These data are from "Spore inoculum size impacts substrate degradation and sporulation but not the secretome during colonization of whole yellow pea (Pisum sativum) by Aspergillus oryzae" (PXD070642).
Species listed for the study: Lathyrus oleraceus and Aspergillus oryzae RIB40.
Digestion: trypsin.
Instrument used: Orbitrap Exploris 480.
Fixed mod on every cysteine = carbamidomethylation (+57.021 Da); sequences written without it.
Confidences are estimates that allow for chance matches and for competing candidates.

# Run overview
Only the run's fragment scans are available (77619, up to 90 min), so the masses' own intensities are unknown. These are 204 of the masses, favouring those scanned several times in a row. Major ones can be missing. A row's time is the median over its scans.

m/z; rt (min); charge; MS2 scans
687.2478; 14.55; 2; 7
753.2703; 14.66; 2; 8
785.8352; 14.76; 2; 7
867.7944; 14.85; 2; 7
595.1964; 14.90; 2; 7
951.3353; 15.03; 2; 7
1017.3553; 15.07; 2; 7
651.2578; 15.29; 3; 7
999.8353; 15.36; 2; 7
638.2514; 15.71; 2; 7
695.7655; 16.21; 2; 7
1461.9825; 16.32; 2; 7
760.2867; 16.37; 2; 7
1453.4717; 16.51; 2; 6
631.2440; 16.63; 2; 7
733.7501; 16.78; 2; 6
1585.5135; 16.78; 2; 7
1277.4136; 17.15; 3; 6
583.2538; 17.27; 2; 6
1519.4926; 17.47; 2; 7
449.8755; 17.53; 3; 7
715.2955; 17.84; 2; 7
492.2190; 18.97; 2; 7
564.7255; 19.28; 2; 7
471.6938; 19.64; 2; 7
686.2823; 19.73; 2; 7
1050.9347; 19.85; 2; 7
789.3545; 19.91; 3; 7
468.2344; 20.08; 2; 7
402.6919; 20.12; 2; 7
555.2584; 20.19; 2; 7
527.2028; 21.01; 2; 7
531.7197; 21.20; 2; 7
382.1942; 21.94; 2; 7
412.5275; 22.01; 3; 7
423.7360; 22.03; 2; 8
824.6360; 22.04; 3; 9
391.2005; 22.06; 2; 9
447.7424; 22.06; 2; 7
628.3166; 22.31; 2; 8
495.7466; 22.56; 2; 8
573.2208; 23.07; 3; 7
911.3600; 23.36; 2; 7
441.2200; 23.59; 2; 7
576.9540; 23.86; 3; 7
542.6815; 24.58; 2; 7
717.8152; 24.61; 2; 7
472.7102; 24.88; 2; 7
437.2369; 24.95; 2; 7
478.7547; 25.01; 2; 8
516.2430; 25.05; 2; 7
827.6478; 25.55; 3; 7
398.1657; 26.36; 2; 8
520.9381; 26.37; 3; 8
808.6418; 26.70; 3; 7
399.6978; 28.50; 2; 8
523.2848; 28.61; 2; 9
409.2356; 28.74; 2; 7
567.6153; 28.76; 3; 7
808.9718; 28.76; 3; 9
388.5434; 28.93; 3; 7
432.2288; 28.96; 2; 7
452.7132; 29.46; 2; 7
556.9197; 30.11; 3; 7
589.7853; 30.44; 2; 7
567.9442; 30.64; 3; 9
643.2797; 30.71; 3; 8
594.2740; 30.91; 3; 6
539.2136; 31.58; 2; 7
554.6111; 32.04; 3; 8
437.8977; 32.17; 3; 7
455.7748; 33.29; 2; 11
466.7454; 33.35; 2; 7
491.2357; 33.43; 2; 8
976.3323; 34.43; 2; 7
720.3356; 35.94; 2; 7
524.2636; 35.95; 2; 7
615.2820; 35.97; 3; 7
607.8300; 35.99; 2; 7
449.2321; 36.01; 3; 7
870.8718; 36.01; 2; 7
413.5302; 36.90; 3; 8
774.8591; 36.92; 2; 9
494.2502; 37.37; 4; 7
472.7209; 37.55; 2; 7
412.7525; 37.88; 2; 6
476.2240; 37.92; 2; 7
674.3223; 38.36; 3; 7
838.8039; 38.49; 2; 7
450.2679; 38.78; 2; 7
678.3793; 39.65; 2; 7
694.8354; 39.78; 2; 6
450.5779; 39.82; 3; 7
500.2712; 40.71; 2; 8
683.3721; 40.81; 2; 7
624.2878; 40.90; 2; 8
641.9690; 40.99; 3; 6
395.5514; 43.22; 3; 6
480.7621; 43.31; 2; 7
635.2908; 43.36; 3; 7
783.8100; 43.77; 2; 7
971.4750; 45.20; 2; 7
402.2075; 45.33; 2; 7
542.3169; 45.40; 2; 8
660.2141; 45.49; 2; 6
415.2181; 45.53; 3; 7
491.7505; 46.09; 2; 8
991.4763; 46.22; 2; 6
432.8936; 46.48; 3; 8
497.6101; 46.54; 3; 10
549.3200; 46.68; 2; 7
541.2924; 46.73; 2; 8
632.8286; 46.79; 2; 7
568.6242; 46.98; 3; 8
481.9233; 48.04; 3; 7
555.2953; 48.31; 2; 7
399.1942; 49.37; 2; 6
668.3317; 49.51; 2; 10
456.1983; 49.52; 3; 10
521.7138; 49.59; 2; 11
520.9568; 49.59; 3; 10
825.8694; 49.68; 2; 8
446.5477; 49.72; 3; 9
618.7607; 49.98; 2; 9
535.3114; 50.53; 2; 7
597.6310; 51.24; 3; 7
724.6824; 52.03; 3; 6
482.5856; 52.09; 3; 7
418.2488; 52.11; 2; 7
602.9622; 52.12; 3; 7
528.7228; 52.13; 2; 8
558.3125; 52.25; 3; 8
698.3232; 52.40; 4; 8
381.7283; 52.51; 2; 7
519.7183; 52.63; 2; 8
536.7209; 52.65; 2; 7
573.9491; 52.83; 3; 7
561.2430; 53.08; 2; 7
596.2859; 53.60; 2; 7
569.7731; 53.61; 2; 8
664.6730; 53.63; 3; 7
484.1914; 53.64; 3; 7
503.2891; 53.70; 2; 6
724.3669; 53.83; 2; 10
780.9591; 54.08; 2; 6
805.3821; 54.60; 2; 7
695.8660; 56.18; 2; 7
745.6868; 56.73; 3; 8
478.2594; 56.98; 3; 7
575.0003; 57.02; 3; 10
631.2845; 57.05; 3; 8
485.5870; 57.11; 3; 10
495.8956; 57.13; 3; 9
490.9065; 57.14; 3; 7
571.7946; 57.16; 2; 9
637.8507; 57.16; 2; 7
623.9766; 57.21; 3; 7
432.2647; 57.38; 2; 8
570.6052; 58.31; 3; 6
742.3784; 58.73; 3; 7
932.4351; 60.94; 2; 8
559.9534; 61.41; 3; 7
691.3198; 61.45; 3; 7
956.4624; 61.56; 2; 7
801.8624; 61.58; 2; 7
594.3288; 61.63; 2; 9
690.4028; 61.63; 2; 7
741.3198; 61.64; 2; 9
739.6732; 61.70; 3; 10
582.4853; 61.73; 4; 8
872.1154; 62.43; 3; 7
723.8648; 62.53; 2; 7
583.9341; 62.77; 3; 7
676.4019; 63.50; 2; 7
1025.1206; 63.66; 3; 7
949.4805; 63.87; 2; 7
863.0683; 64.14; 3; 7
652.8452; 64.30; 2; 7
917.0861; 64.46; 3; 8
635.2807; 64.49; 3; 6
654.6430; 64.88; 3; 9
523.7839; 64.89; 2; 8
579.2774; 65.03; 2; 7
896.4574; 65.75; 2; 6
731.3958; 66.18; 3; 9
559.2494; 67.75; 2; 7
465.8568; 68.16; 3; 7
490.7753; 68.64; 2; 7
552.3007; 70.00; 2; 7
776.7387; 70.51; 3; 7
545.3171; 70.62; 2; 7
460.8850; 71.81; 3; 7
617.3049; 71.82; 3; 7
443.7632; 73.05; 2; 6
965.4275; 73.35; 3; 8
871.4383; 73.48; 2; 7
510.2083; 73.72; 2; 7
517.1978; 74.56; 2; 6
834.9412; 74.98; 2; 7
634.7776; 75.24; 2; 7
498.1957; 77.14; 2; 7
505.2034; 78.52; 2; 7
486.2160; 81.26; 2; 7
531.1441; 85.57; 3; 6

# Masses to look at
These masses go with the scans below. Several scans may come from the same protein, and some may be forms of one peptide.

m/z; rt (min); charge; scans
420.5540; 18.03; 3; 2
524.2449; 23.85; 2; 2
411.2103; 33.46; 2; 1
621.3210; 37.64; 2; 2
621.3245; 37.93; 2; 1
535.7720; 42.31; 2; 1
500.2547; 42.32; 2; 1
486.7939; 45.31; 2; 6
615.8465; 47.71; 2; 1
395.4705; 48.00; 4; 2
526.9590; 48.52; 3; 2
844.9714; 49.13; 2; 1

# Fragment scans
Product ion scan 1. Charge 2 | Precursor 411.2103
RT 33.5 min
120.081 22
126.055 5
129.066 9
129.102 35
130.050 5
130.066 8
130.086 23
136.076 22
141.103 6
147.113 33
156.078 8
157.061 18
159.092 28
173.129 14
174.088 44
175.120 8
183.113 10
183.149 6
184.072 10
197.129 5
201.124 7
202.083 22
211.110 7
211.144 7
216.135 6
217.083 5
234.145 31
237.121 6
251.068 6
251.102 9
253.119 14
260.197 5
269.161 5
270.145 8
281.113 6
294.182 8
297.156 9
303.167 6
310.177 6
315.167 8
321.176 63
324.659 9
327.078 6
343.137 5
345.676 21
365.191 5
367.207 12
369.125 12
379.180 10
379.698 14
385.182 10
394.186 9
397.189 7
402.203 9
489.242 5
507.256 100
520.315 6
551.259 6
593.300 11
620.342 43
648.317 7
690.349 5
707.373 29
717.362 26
Annotation: 129.102 (y1-H2O) | 130.086 (y1-NH3) | 147.113 (y1) | 159.092 (immonium W) | 173.129 (internal SL-CO) | 174.088 (a2) | 183.113 (internal SL-H2O) | 184.072 (b2-H2O) | 201.124 (internal SL) | 202.083 (b2) | 216.135 (y2-H2O) | 234.145 (y2) | 297.156 (b3-H2O) | 315.167 (b3) | 345.676 (y6-NH3++) | 402.203 (b4) | 489.242 (y4-H2O) | 507.256 (y4) | 620.342 (y5) | 690.349 (y6-NH3) | 707.373 (y6)
First choice: NSLSWSK
Certainty: good
Protein: DUF7745 domain-containing protein (KIW84_021481, A0A9D4Y7Y1, Pisum sativum)

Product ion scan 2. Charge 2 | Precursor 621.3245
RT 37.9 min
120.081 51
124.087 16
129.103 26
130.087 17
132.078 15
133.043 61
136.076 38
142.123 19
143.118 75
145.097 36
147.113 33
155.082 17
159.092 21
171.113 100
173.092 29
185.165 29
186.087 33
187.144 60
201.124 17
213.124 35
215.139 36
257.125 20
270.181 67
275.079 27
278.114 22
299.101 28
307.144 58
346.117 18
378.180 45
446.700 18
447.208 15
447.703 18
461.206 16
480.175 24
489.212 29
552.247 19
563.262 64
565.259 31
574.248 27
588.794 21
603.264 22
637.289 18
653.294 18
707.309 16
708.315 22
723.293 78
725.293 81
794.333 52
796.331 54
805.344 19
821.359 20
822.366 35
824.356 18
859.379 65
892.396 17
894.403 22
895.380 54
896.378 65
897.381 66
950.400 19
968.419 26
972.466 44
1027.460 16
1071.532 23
Annotation: 143.118 (a2) | 171.113 (b2) | 270.181 (b3) | 574.248 (y5) | 859.379 (y8) | 972.466 (y9) | 1071.532 (y10)
First choice: AVVLGEVHETTS
Certainty: good
Protein: DNA, SC124 (AO090124000044, Q2U771)

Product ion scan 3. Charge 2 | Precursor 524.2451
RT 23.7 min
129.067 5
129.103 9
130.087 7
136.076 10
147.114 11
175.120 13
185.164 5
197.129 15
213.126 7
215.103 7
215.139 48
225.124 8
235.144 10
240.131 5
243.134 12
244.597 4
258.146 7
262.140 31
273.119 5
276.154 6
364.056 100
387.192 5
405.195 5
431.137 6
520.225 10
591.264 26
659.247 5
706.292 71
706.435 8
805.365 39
Annotation: 129.103 (y1-H2O) | 130.087 (y1-NH3) | 147.114 (y1) | 215.103 (internal VD) | 215.139 (a2) | 225.124 (b2-H2O) | 243.134 (b2) | 258.146 (y2-H2O) | 276.154 (y2) | 387.192 (y3-H2O) | 405.195 (y3) | 520.225 (y4) | 591.264 (y5) | 706.292 (y6) | 805.365 (y7)
First choice: ELVDADEEK
Certainty: firm
Protein: DNA, SC124 (AO090124000044, Q2U771)

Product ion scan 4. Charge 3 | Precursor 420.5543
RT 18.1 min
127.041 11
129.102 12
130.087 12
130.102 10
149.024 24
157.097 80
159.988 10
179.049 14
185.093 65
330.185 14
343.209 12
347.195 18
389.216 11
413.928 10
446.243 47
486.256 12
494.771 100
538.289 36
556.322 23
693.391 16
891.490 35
Annotation: 157.097 (a2) | 185.093 (b2) | 330.185 (y9+++) | 343.209 (y3) | 347.195 (y6++) | 446.243 (y8++) | 486.256 (y9-NH3++) | 494.771 (y9++) | 538.289 (y10++) | 556.322 (y5) | 693.391 (y6) | 891.490 (y8)
First choice: SPSPPTHNVAPR
Certainty: firm
Protein: DNA, SC010 (AO090010000029, Q2TXS5)

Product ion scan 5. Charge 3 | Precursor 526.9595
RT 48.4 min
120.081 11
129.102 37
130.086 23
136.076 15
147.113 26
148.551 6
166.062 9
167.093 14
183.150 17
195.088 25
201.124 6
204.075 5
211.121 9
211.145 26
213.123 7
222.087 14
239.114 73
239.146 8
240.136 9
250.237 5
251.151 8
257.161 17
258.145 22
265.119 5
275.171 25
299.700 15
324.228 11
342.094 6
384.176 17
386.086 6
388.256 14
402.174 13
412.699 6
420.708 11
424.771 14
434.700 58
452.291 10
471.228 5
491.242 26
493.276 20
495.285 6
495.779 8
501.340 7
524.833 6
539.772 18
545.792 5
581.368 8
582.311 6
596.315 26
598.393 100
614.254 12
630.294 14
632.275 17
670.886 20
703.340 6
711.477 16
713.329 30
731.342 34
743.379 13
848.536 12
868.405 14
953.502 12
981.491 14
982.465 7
Annotation: 129.102 (y1-H2O) | 130.086 (y1-NH3) | 136.076 (immonium Y) | 147.113 (y1) | 183.150 (internal LP-CO) | 201.124 (internal TV) | 211.121 (a2) | 211.145 (internal LP) | 239.114 (b2) | 251.151 (internal HL) | 257.161 (y2-H2O) | 258.145 (y2-NH3) | 275.171 (y2) | 299.700 (y5++) | 324.228 (internal LPL) | 388.256 (y3) | 402.174 (b3) | 424.771 (y7++) | 434.700 (b7++) | 491.242 (b8++) | 493.276 (y12+++) | 501.340 (y4) | 524.833 (y9++) | 539.772 (b9++) | 581.368 (y5-NH3) | 596.315 (b10++) | 598.393 (y5) | 614.254 (b5-H2O) | 632.275 (b5) | 670.886 (y11++) | 703.340 (a6) | 711.477 (y6) | 713.329 (b6-H2O) | 731.342 (b6) | 848.536 (y7) | 868.405 (b7) | 981.491 (b8)
First choice: THYETVHLPLIQK
Certainty: firm
Protein: DNA, SC124 (AO090124000044, Q2U771)

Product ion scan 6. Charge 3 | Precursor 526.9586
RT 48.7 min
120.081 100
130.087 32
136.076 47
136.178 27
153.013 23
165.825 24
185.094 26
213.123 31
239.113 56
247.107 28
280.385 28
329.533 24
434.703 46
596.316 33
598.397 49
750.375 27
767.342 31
The same precursor as scan 5 and at about the same time. The peaks in common include that scan's b2, b7++, b10++ and y5.
Annotation: 130.087 (y1-NH3) | 136.076 (immonium Y) | 239.113 (b2) | 434.703 (b7++) | 596.316 (b10++) | 598.397 (y5)
First choice: THYETVHLPLIQK
Certainty: good
Protein: DNA, SC124 (AO090124000044, Q2U771)

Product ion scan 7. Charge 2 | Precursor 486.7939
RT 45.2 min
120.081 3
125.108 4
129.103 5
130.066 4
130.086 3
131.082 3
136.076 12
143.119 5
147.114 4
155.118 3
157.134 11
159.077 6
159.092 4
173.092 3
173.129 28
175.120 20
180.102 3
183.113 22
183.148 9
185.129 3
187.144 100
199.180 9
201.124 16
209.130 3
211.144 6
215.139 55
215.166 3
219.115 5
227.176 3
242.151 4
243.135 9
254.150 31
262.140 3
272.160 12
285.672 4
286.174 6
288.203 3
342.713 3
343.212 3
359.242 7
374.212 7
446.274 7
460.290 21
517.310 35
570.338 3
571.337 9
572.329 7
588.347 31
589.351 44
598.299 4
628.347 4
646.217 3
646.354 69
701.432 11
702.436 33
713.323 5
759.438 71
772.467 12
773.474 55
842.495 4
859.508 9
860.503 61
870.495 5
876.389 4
Annotation: 173.129 (a2) | 175.120 (y1) | 183.113 (b2-H2O) | 201.124 (b2) | 254.150 (b3-H2O) | 272.160 (b3) | 285.672 (y5-H2O++) | 286.174 (internal TAL) | 288.203 (y2) | 359.242 (y3) | 460.290 (y4) | 570.338 (y5-H2O) | 588.347 (y5) | 701.432 (y6) | 772.467 (y7) | 859.508 (y8)
First choice: LSALQTALR
Certainty: firm
Protein: Neutral protease 2 homolog AO090001000135 (AO090001000135, Q2UP30)

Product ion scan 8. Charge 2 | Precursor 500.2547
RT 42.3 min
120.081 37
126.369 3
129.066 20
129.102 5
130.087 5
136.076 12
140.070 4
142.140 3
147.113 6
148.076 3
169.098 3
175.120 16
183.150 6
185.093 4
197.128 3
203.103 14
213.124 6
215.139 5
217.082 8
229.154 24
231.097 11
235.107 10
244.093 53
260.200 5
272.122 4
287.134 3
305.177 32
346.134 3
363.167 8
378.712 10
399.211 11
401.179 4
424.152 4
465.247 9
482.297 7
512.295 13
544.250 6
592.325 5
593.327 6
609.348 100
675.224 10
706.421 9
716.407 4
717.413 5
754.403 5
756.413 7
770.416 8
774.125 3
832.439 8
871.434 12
Annotation: 120.081 (immonium F) | 129.066 (b2) | 175.120 (y1) | 244.093 (b3) | 305.177 (y5++) | 378.712 (y6++) | 399.211 (y3) | 512.295 (y4) | 592.325 (y5-NH3) | 609.348 (y5) | 756.413 (y6)
First choice: GADFPLSHR
Certainty: firm
Protein: DNA, SC124 (AO090124000044, Q2U771)

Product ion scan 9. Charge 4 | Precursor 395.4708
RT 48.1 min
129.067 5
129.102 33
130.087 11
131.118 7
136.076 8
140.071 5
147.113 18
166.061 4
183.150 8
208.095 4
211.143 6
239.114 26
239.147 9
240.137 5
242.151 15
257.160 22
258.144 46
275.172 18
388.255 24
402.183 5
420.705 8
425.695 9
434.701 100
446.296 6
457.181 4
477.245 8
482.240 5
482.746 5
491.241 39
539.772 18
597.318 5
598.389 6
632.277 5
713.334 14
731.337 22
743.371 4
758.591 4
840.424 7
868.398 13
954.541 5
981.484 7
The same neutral mass as scan 6, in a different charge state. Shared peaks include that scan's b2, b7++ and y5.
Annotation: 129.102 (y1-H2O) | 130.087 (y1-NH3) | 136.076 (immonium Y) | 147.113 (y1) | 183.150 (internal LP-CO) | 211.143 (internal LP) | 239.114 (b2) | 242.151 (internal IQ) | 257.160 (y2-H2O) | 258.144 (y2-NH3) | 275.172 (y2) | 388.255 (y3) | 402.183 (b3) | 425.695 (b7-H2O++) | 434.701 (b7++) | 482.240 (b8-H2O++) | 482.746 (b8-H2O++ 13C) | 491.241 (b8++) | 539.772 (b9++) | 598.389 (y5) | 632.277 (b5) | 713.334 (b6-H2O) | 731.337 (b6) | 868.398 (b7) | 981.484 (b8)
First choice: THYETVHLPLIQK
Certainty: firm
Protein: DNA, SC124 (AO090124000044, Q2U771)

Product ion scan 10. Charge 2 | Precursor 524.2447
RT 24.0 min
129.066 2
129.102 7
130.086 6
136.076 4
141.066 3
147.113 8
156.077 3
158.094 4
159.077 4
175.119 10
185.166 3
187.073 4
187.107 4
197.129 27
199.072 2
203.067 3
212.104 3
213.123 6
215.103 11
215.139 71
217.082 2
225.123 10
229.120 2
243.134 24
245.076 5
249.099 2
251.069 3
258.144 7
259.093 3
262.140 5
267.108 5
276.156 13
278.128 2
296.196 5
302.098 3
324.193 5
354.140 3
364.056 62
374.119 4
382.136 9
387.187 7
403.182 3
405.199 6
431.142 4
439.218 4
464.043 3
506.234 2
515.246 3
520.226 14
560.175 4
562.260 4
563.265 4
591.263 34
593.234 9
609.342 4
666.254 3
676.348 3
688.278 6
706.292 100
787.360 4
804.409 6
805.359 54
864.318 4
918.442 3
Same precursor as scan 3 and at about the same time. Shared peaks include that scan's b2, y1, y2, y3, y4, y5, y6 and y7.
Annotation: 129.102 (y1-H2O) | 130.086 (y1-NH3) | 147.113 (y1) | 159.077 (internal DA-CO) | 187.073 (internal DA) | 187.107 (internal VD-CO) | 215.103 (internal VD) | 215.139 (a2) | 217.082 (internal DE-CO) | 225.123 (b2-H2O) | 243.134 (b2) | 245.076 (internal DE) | 258.144 (y2-H2O) | 259.093 (internal EE) | 276.156 (y2) | 302.098 (internal DAD) | 324.193 (b3-H2O) | 374.119 (internal DEE) | 387.187 (y3-H2O) | 403.182 (y7++) | 405.199 (y3) | 431.142 (internal DADE) | 439.218 (b4-H2O) | 515.246 (prec-H2O++) | 520.226 (y4) | 591.263 (y5) | 688.278 (y6-H2O) | 706.292 (y6) | 805.359 (y7) | 918.442 (y8)
First choice: ELVDADEEK
Certainty: firm
Protein: DNA, SC124 (AO090124000044, Q2U771)

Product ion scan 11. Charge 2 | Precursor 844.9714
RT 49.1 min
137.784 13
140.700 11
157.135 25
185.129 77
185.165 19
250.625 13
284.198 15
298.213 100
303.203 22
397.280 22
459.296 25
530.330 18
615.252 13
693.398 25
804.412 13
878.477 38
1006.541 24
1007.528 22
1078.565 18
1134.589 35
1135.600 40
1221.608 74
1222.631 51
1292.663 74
Annotation: 157.135 (a2) | 185.129 (b2) | 284.198 (internal LVA) | 298.213 (b3) | 303.203 (y3) | 397.280 (b4) | 459.296 (y5) | 530.330 (y6) | 693.398 (y7) | 878.477 (y9) | 1006.541 (y10) | 1134.589 (y12) | 1135.600 (y12 13C) | 1221.608 (y13) | 1292.663 (y14)
First choice: AILVASGAQGQYAGVGVK
Certainty: firm
Protein: DNA, SC010 (AO090010000029, Q2TXS5)

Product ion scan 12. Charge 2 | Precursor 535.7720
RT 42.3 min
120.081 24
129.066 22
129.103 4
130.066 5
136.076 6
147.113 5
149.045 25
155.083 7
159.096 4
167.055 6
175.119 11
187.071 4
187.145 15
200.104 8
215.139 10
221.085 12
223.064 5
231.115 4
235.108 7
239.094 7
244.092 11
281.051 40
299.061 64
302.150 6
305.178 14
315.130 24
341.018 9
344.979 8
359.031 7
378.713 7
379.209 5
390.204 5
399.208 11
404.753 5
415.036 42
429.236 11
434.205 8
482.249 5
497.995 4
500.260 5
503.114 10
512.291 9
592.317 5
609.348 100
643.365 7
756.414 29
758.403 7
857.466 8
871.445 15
Relative to scan 8, the neutral mass is about 71.03 Da heavier. Shared peaks include scan 8's y1, y3, y4, y5, y5++, y6 and y6++. Moved by the same mass: scan 8's b2 to 200.104 (b3 here), b3 to 315.130 (b4 here).
Annotation: 120.081 (immonium F) | 129.066 (b2) | 175.119 (y1) | 187.071 (internal AD) | 200.104 (b3) | 244.092 (internal GAD) | 305.178 (y5++) | 315.130 (b4) | 378.713 (y6++) | 399.208 (y3) | 500.260 (y9++) | 512.291 (y4) | 592.317 (y5-NH3) | 609.348 (y5) | 756.414 (y6) | 871.445 (y7)
First choice: AGADFPLSHR
Certainty: firm
Protein: DNA, SC124 (AO090124000044, Q2U771)

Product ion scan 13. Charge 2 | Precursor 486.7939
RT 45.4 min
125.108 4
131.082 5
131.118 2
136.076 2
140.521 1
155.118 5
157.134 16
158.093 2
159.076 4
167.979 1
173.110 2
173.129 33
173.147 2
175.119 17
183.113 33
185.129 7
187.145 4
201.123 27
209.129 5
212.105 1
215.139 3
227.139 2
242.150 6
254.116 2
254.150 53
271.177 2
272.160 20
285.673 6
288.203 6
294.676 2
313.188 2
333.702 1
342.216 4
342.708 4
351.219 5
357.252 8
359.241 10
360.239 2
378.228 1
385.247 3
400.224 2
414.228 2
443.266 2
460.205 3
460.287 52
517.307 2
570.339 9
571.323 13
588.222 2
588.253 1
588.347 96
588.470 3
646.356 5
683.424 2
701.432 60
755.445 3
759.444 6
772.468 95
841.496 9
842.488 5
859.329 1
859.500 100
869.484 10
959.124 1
The same precursor as scan 7 and at about the same time. The peaks in common include scan 7's y1, y2, y3, y4, y5, y6, y7 and y8.
Annotation: 131.082 (internal SA-CO) | 157.134 (internal AL-CO) | 158.093 (y1-NH3) | 159.076 (internal SA) | 173.129 (a2) | 175.119 (y1) | 183.113 (b2-H2O) | 185.129 (internal AL) | 201.123 (b2) | 242.150 (internal LQ) | 254.150 (b3-H2O) | 271.177 (y2-NH3) | 272.160 (b3) | 285.673 (y5-H2O++) | 288.203 (y2) | 294.676 (y5++) | 313.188 (internal ALQ) | 342.216 (y3-NH3) | 342.708 (y6-NH3++) | 351.219 (y6++) | 357.252 (a4) | 359.241 (y3) | 378.228 (y7-NH3++) | 385.247 (b4) | 443.266 (y4-NH3) | 460.287 (y4) | 570.339 (y5-H2O) | 571.323 (y5-NH3) | 588.347 (y5) | 683.424 (y6-H2O) | 701.432 (y6) | 755.445 (y7-NH3) | 772.468 (y7) | 841.496 (y8-H2O) | 859.500 (y8)
First choice: LSALQTALR
Certainty: firm
Protein: Neutral protease 2 homolog AO090001000135 (AO090001000135, Q2UP30)

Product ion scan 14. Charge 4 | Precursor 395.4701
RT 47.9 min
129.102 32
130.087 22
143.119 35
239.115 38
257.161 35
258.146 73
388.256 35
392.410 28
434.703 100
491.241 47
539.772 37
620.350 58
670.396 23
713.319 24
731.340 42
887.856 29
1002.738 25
The same precursor as scan 9 and at about the same time. The peaks in common include that scan's b2, b6, b7++, b8++, b9++ and y3.
Annotation: 129.102 (y1-H2O) | 130.087 (y1-NH3) | 239.115 (b2) | 257.161 (y2-H2O) | 258.146 (y2-NH3) | 388.256 (y3) | 434.703 (b7++) | 491.241 (b8++) | 539.772 (b9++) | 731.340 (b6)
First choice: THYETVHLPLIQK
Certainty: firm
Protein: DNA, SC124 (AO090124000044, Q2U771)

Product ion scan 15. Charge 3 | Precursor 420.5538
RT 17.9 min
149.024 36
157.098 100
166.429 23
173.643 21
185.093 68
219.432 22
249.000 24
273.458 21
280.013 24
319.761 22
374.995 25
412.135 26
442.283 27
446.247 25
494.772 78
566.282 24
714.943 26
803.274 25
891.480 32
Same precursor as scan 4 and at about the same time. Shared peaks include scan 4's b2, y8, y8++ and y9++.
Annotation: 157.098 (a2) | 185.093 (b2) | 442.283 (y4) | 446.247 (y8++) | 494.772 (y9++) | 891.480 (y8)
First choice: SPSPPTHNVAPR
Certainty: good
Protein: DNA, SC010 (AO090010000029, Q2TXS5)

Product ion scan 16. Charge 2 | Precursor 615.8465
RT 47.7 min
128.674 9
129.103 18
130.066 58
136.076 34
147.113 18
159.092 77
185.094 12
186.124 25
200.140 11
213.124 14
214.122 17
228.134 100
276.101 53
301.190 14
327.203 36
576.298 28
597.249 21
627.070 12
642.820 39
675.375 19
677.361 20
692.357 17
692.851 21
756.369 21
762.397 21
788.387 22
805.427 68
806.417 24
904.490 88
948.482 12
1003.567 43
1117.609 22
Annotation: 129.103 (y1-H2O) | 147.113 (y1) | 200.140 (a2) | 228.134 (b2) | 301.190 (y3) | 327.203 (b3) | 677.361 (y6) | 788.387 (y7-NH3) | 805.427 (y7) | 904.490 (y8) | 1003.567 (y9) | 1117.609 (y10)
First choice: INVVQQTFGPK
Certainty: firm
Protein: DNA, SC010 (AO090010000029, Q2TXS5)

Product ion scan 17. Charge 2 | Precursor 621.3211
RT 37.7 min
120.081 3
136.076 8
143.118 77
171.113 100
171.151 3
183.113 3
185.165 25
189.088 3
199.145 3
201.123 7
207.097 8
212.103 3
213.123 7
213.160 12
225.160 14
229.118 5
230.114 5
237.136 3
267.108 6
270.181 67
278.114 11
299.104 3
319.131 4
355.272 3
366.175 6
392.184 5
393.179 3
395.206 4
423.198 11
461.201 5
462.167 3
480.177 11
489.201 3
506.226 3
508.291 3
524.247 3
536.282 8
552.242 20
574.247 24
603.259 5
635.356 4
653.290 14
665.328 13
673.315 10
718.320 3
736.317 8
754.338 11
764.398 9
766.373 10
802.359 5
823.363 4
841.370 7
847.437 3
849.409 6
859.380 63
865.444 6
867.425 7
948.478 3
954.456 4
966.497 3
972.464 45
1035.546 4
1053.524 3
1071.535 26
The same precursor as scan 2 and at about the same time. Recurring here: scan 2's b2, b3, y5, y8, y9 and y10.
Annotation: 143.118 (a2) | 171.113 (b2) | 171.151 (internal VV-CO) | 185.165 (internal VL-CO) | 189.088 (y2-H2O) | 199.145 (internal VV) | 201.123 (internal EV-CO) | 207.097 (y2) | 213.160 (internal VL) | 229.118 (internal EV) | 237.136 (internal VH) | 267.108 (internal HE) | 270.181 (b3) | 366.175 (internal EVH) | 423.198 (internal GEVH) | 574.247 (y5) | 673.315 (y6) | 802.359 (y7) | 841.370 (y8-H2O) | 859.380 (y8) | 954.456 (y9-H2O) | 972.464 (y9) | 1035.546 (b10) | 1053.524 (y10-H2O) | 1071.535 (y10)
First choice: AVVLGEVHETTS
Certainty: firm
Protein: DNA, SC124 (AO090124000044, Q2U771)

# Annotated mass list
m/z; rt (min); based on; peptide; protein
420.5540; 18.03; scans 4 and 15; SPSPPTHNVAPR; DNA, SC010 (Q2TXS5)
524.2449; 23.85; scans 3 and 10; ELVDADEEK; DNA, SC124 (Q2U771)
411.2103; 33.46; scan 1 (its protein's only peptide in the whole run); NSLSWSK; DUF7745 domain-containing protein (A0A9D4Y7Y1) (rests on one peptide)
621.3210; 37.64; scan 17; AVVLGEVHETTS; DNA, SC124 (Q2U771)
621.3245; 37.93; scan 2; AVVLGEVHETTS; DNA, SC124 (Q2U771)
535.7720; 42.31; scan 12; AGADFPLSHR; DNA, SC124 (Q2U771)
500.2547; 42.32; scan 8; GADFPLSHR; DNA, SC124 (Q2U771)
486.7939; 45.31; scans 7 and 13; LSALQTALR; AO090001000135
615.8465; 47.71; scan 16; INVVQQTFGPK; DNA, SC010 (Q2TXS5)
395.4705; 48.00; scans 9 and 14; THYETVHLPLIQK; DNA, SC124 (Q2U771)
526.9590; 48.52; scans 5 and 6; THYETVHLPLIQK; DNA, SC124 (Q2U771)
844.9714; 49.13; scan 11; AILVASGAQGQYAGVGVK; DNA, SC010 (Q2TXS5)

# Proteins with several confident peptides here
- Scans 2, 3, 5, 6, 8, 9, 10, 12, 14 and 17: 5 peptides of DNA, SC124 (AO090124000044, Q2U771). These scans cover residues 11-23, 25-34, 91-99 and 108-119 of its 119 residues.
- Scans 4, 11, 15 and 16: 3 peptides of DNA, SC010 (AO090010000029, Q2TXS5). These scans cover residues 336-358 and 483-500 of its 512 residues.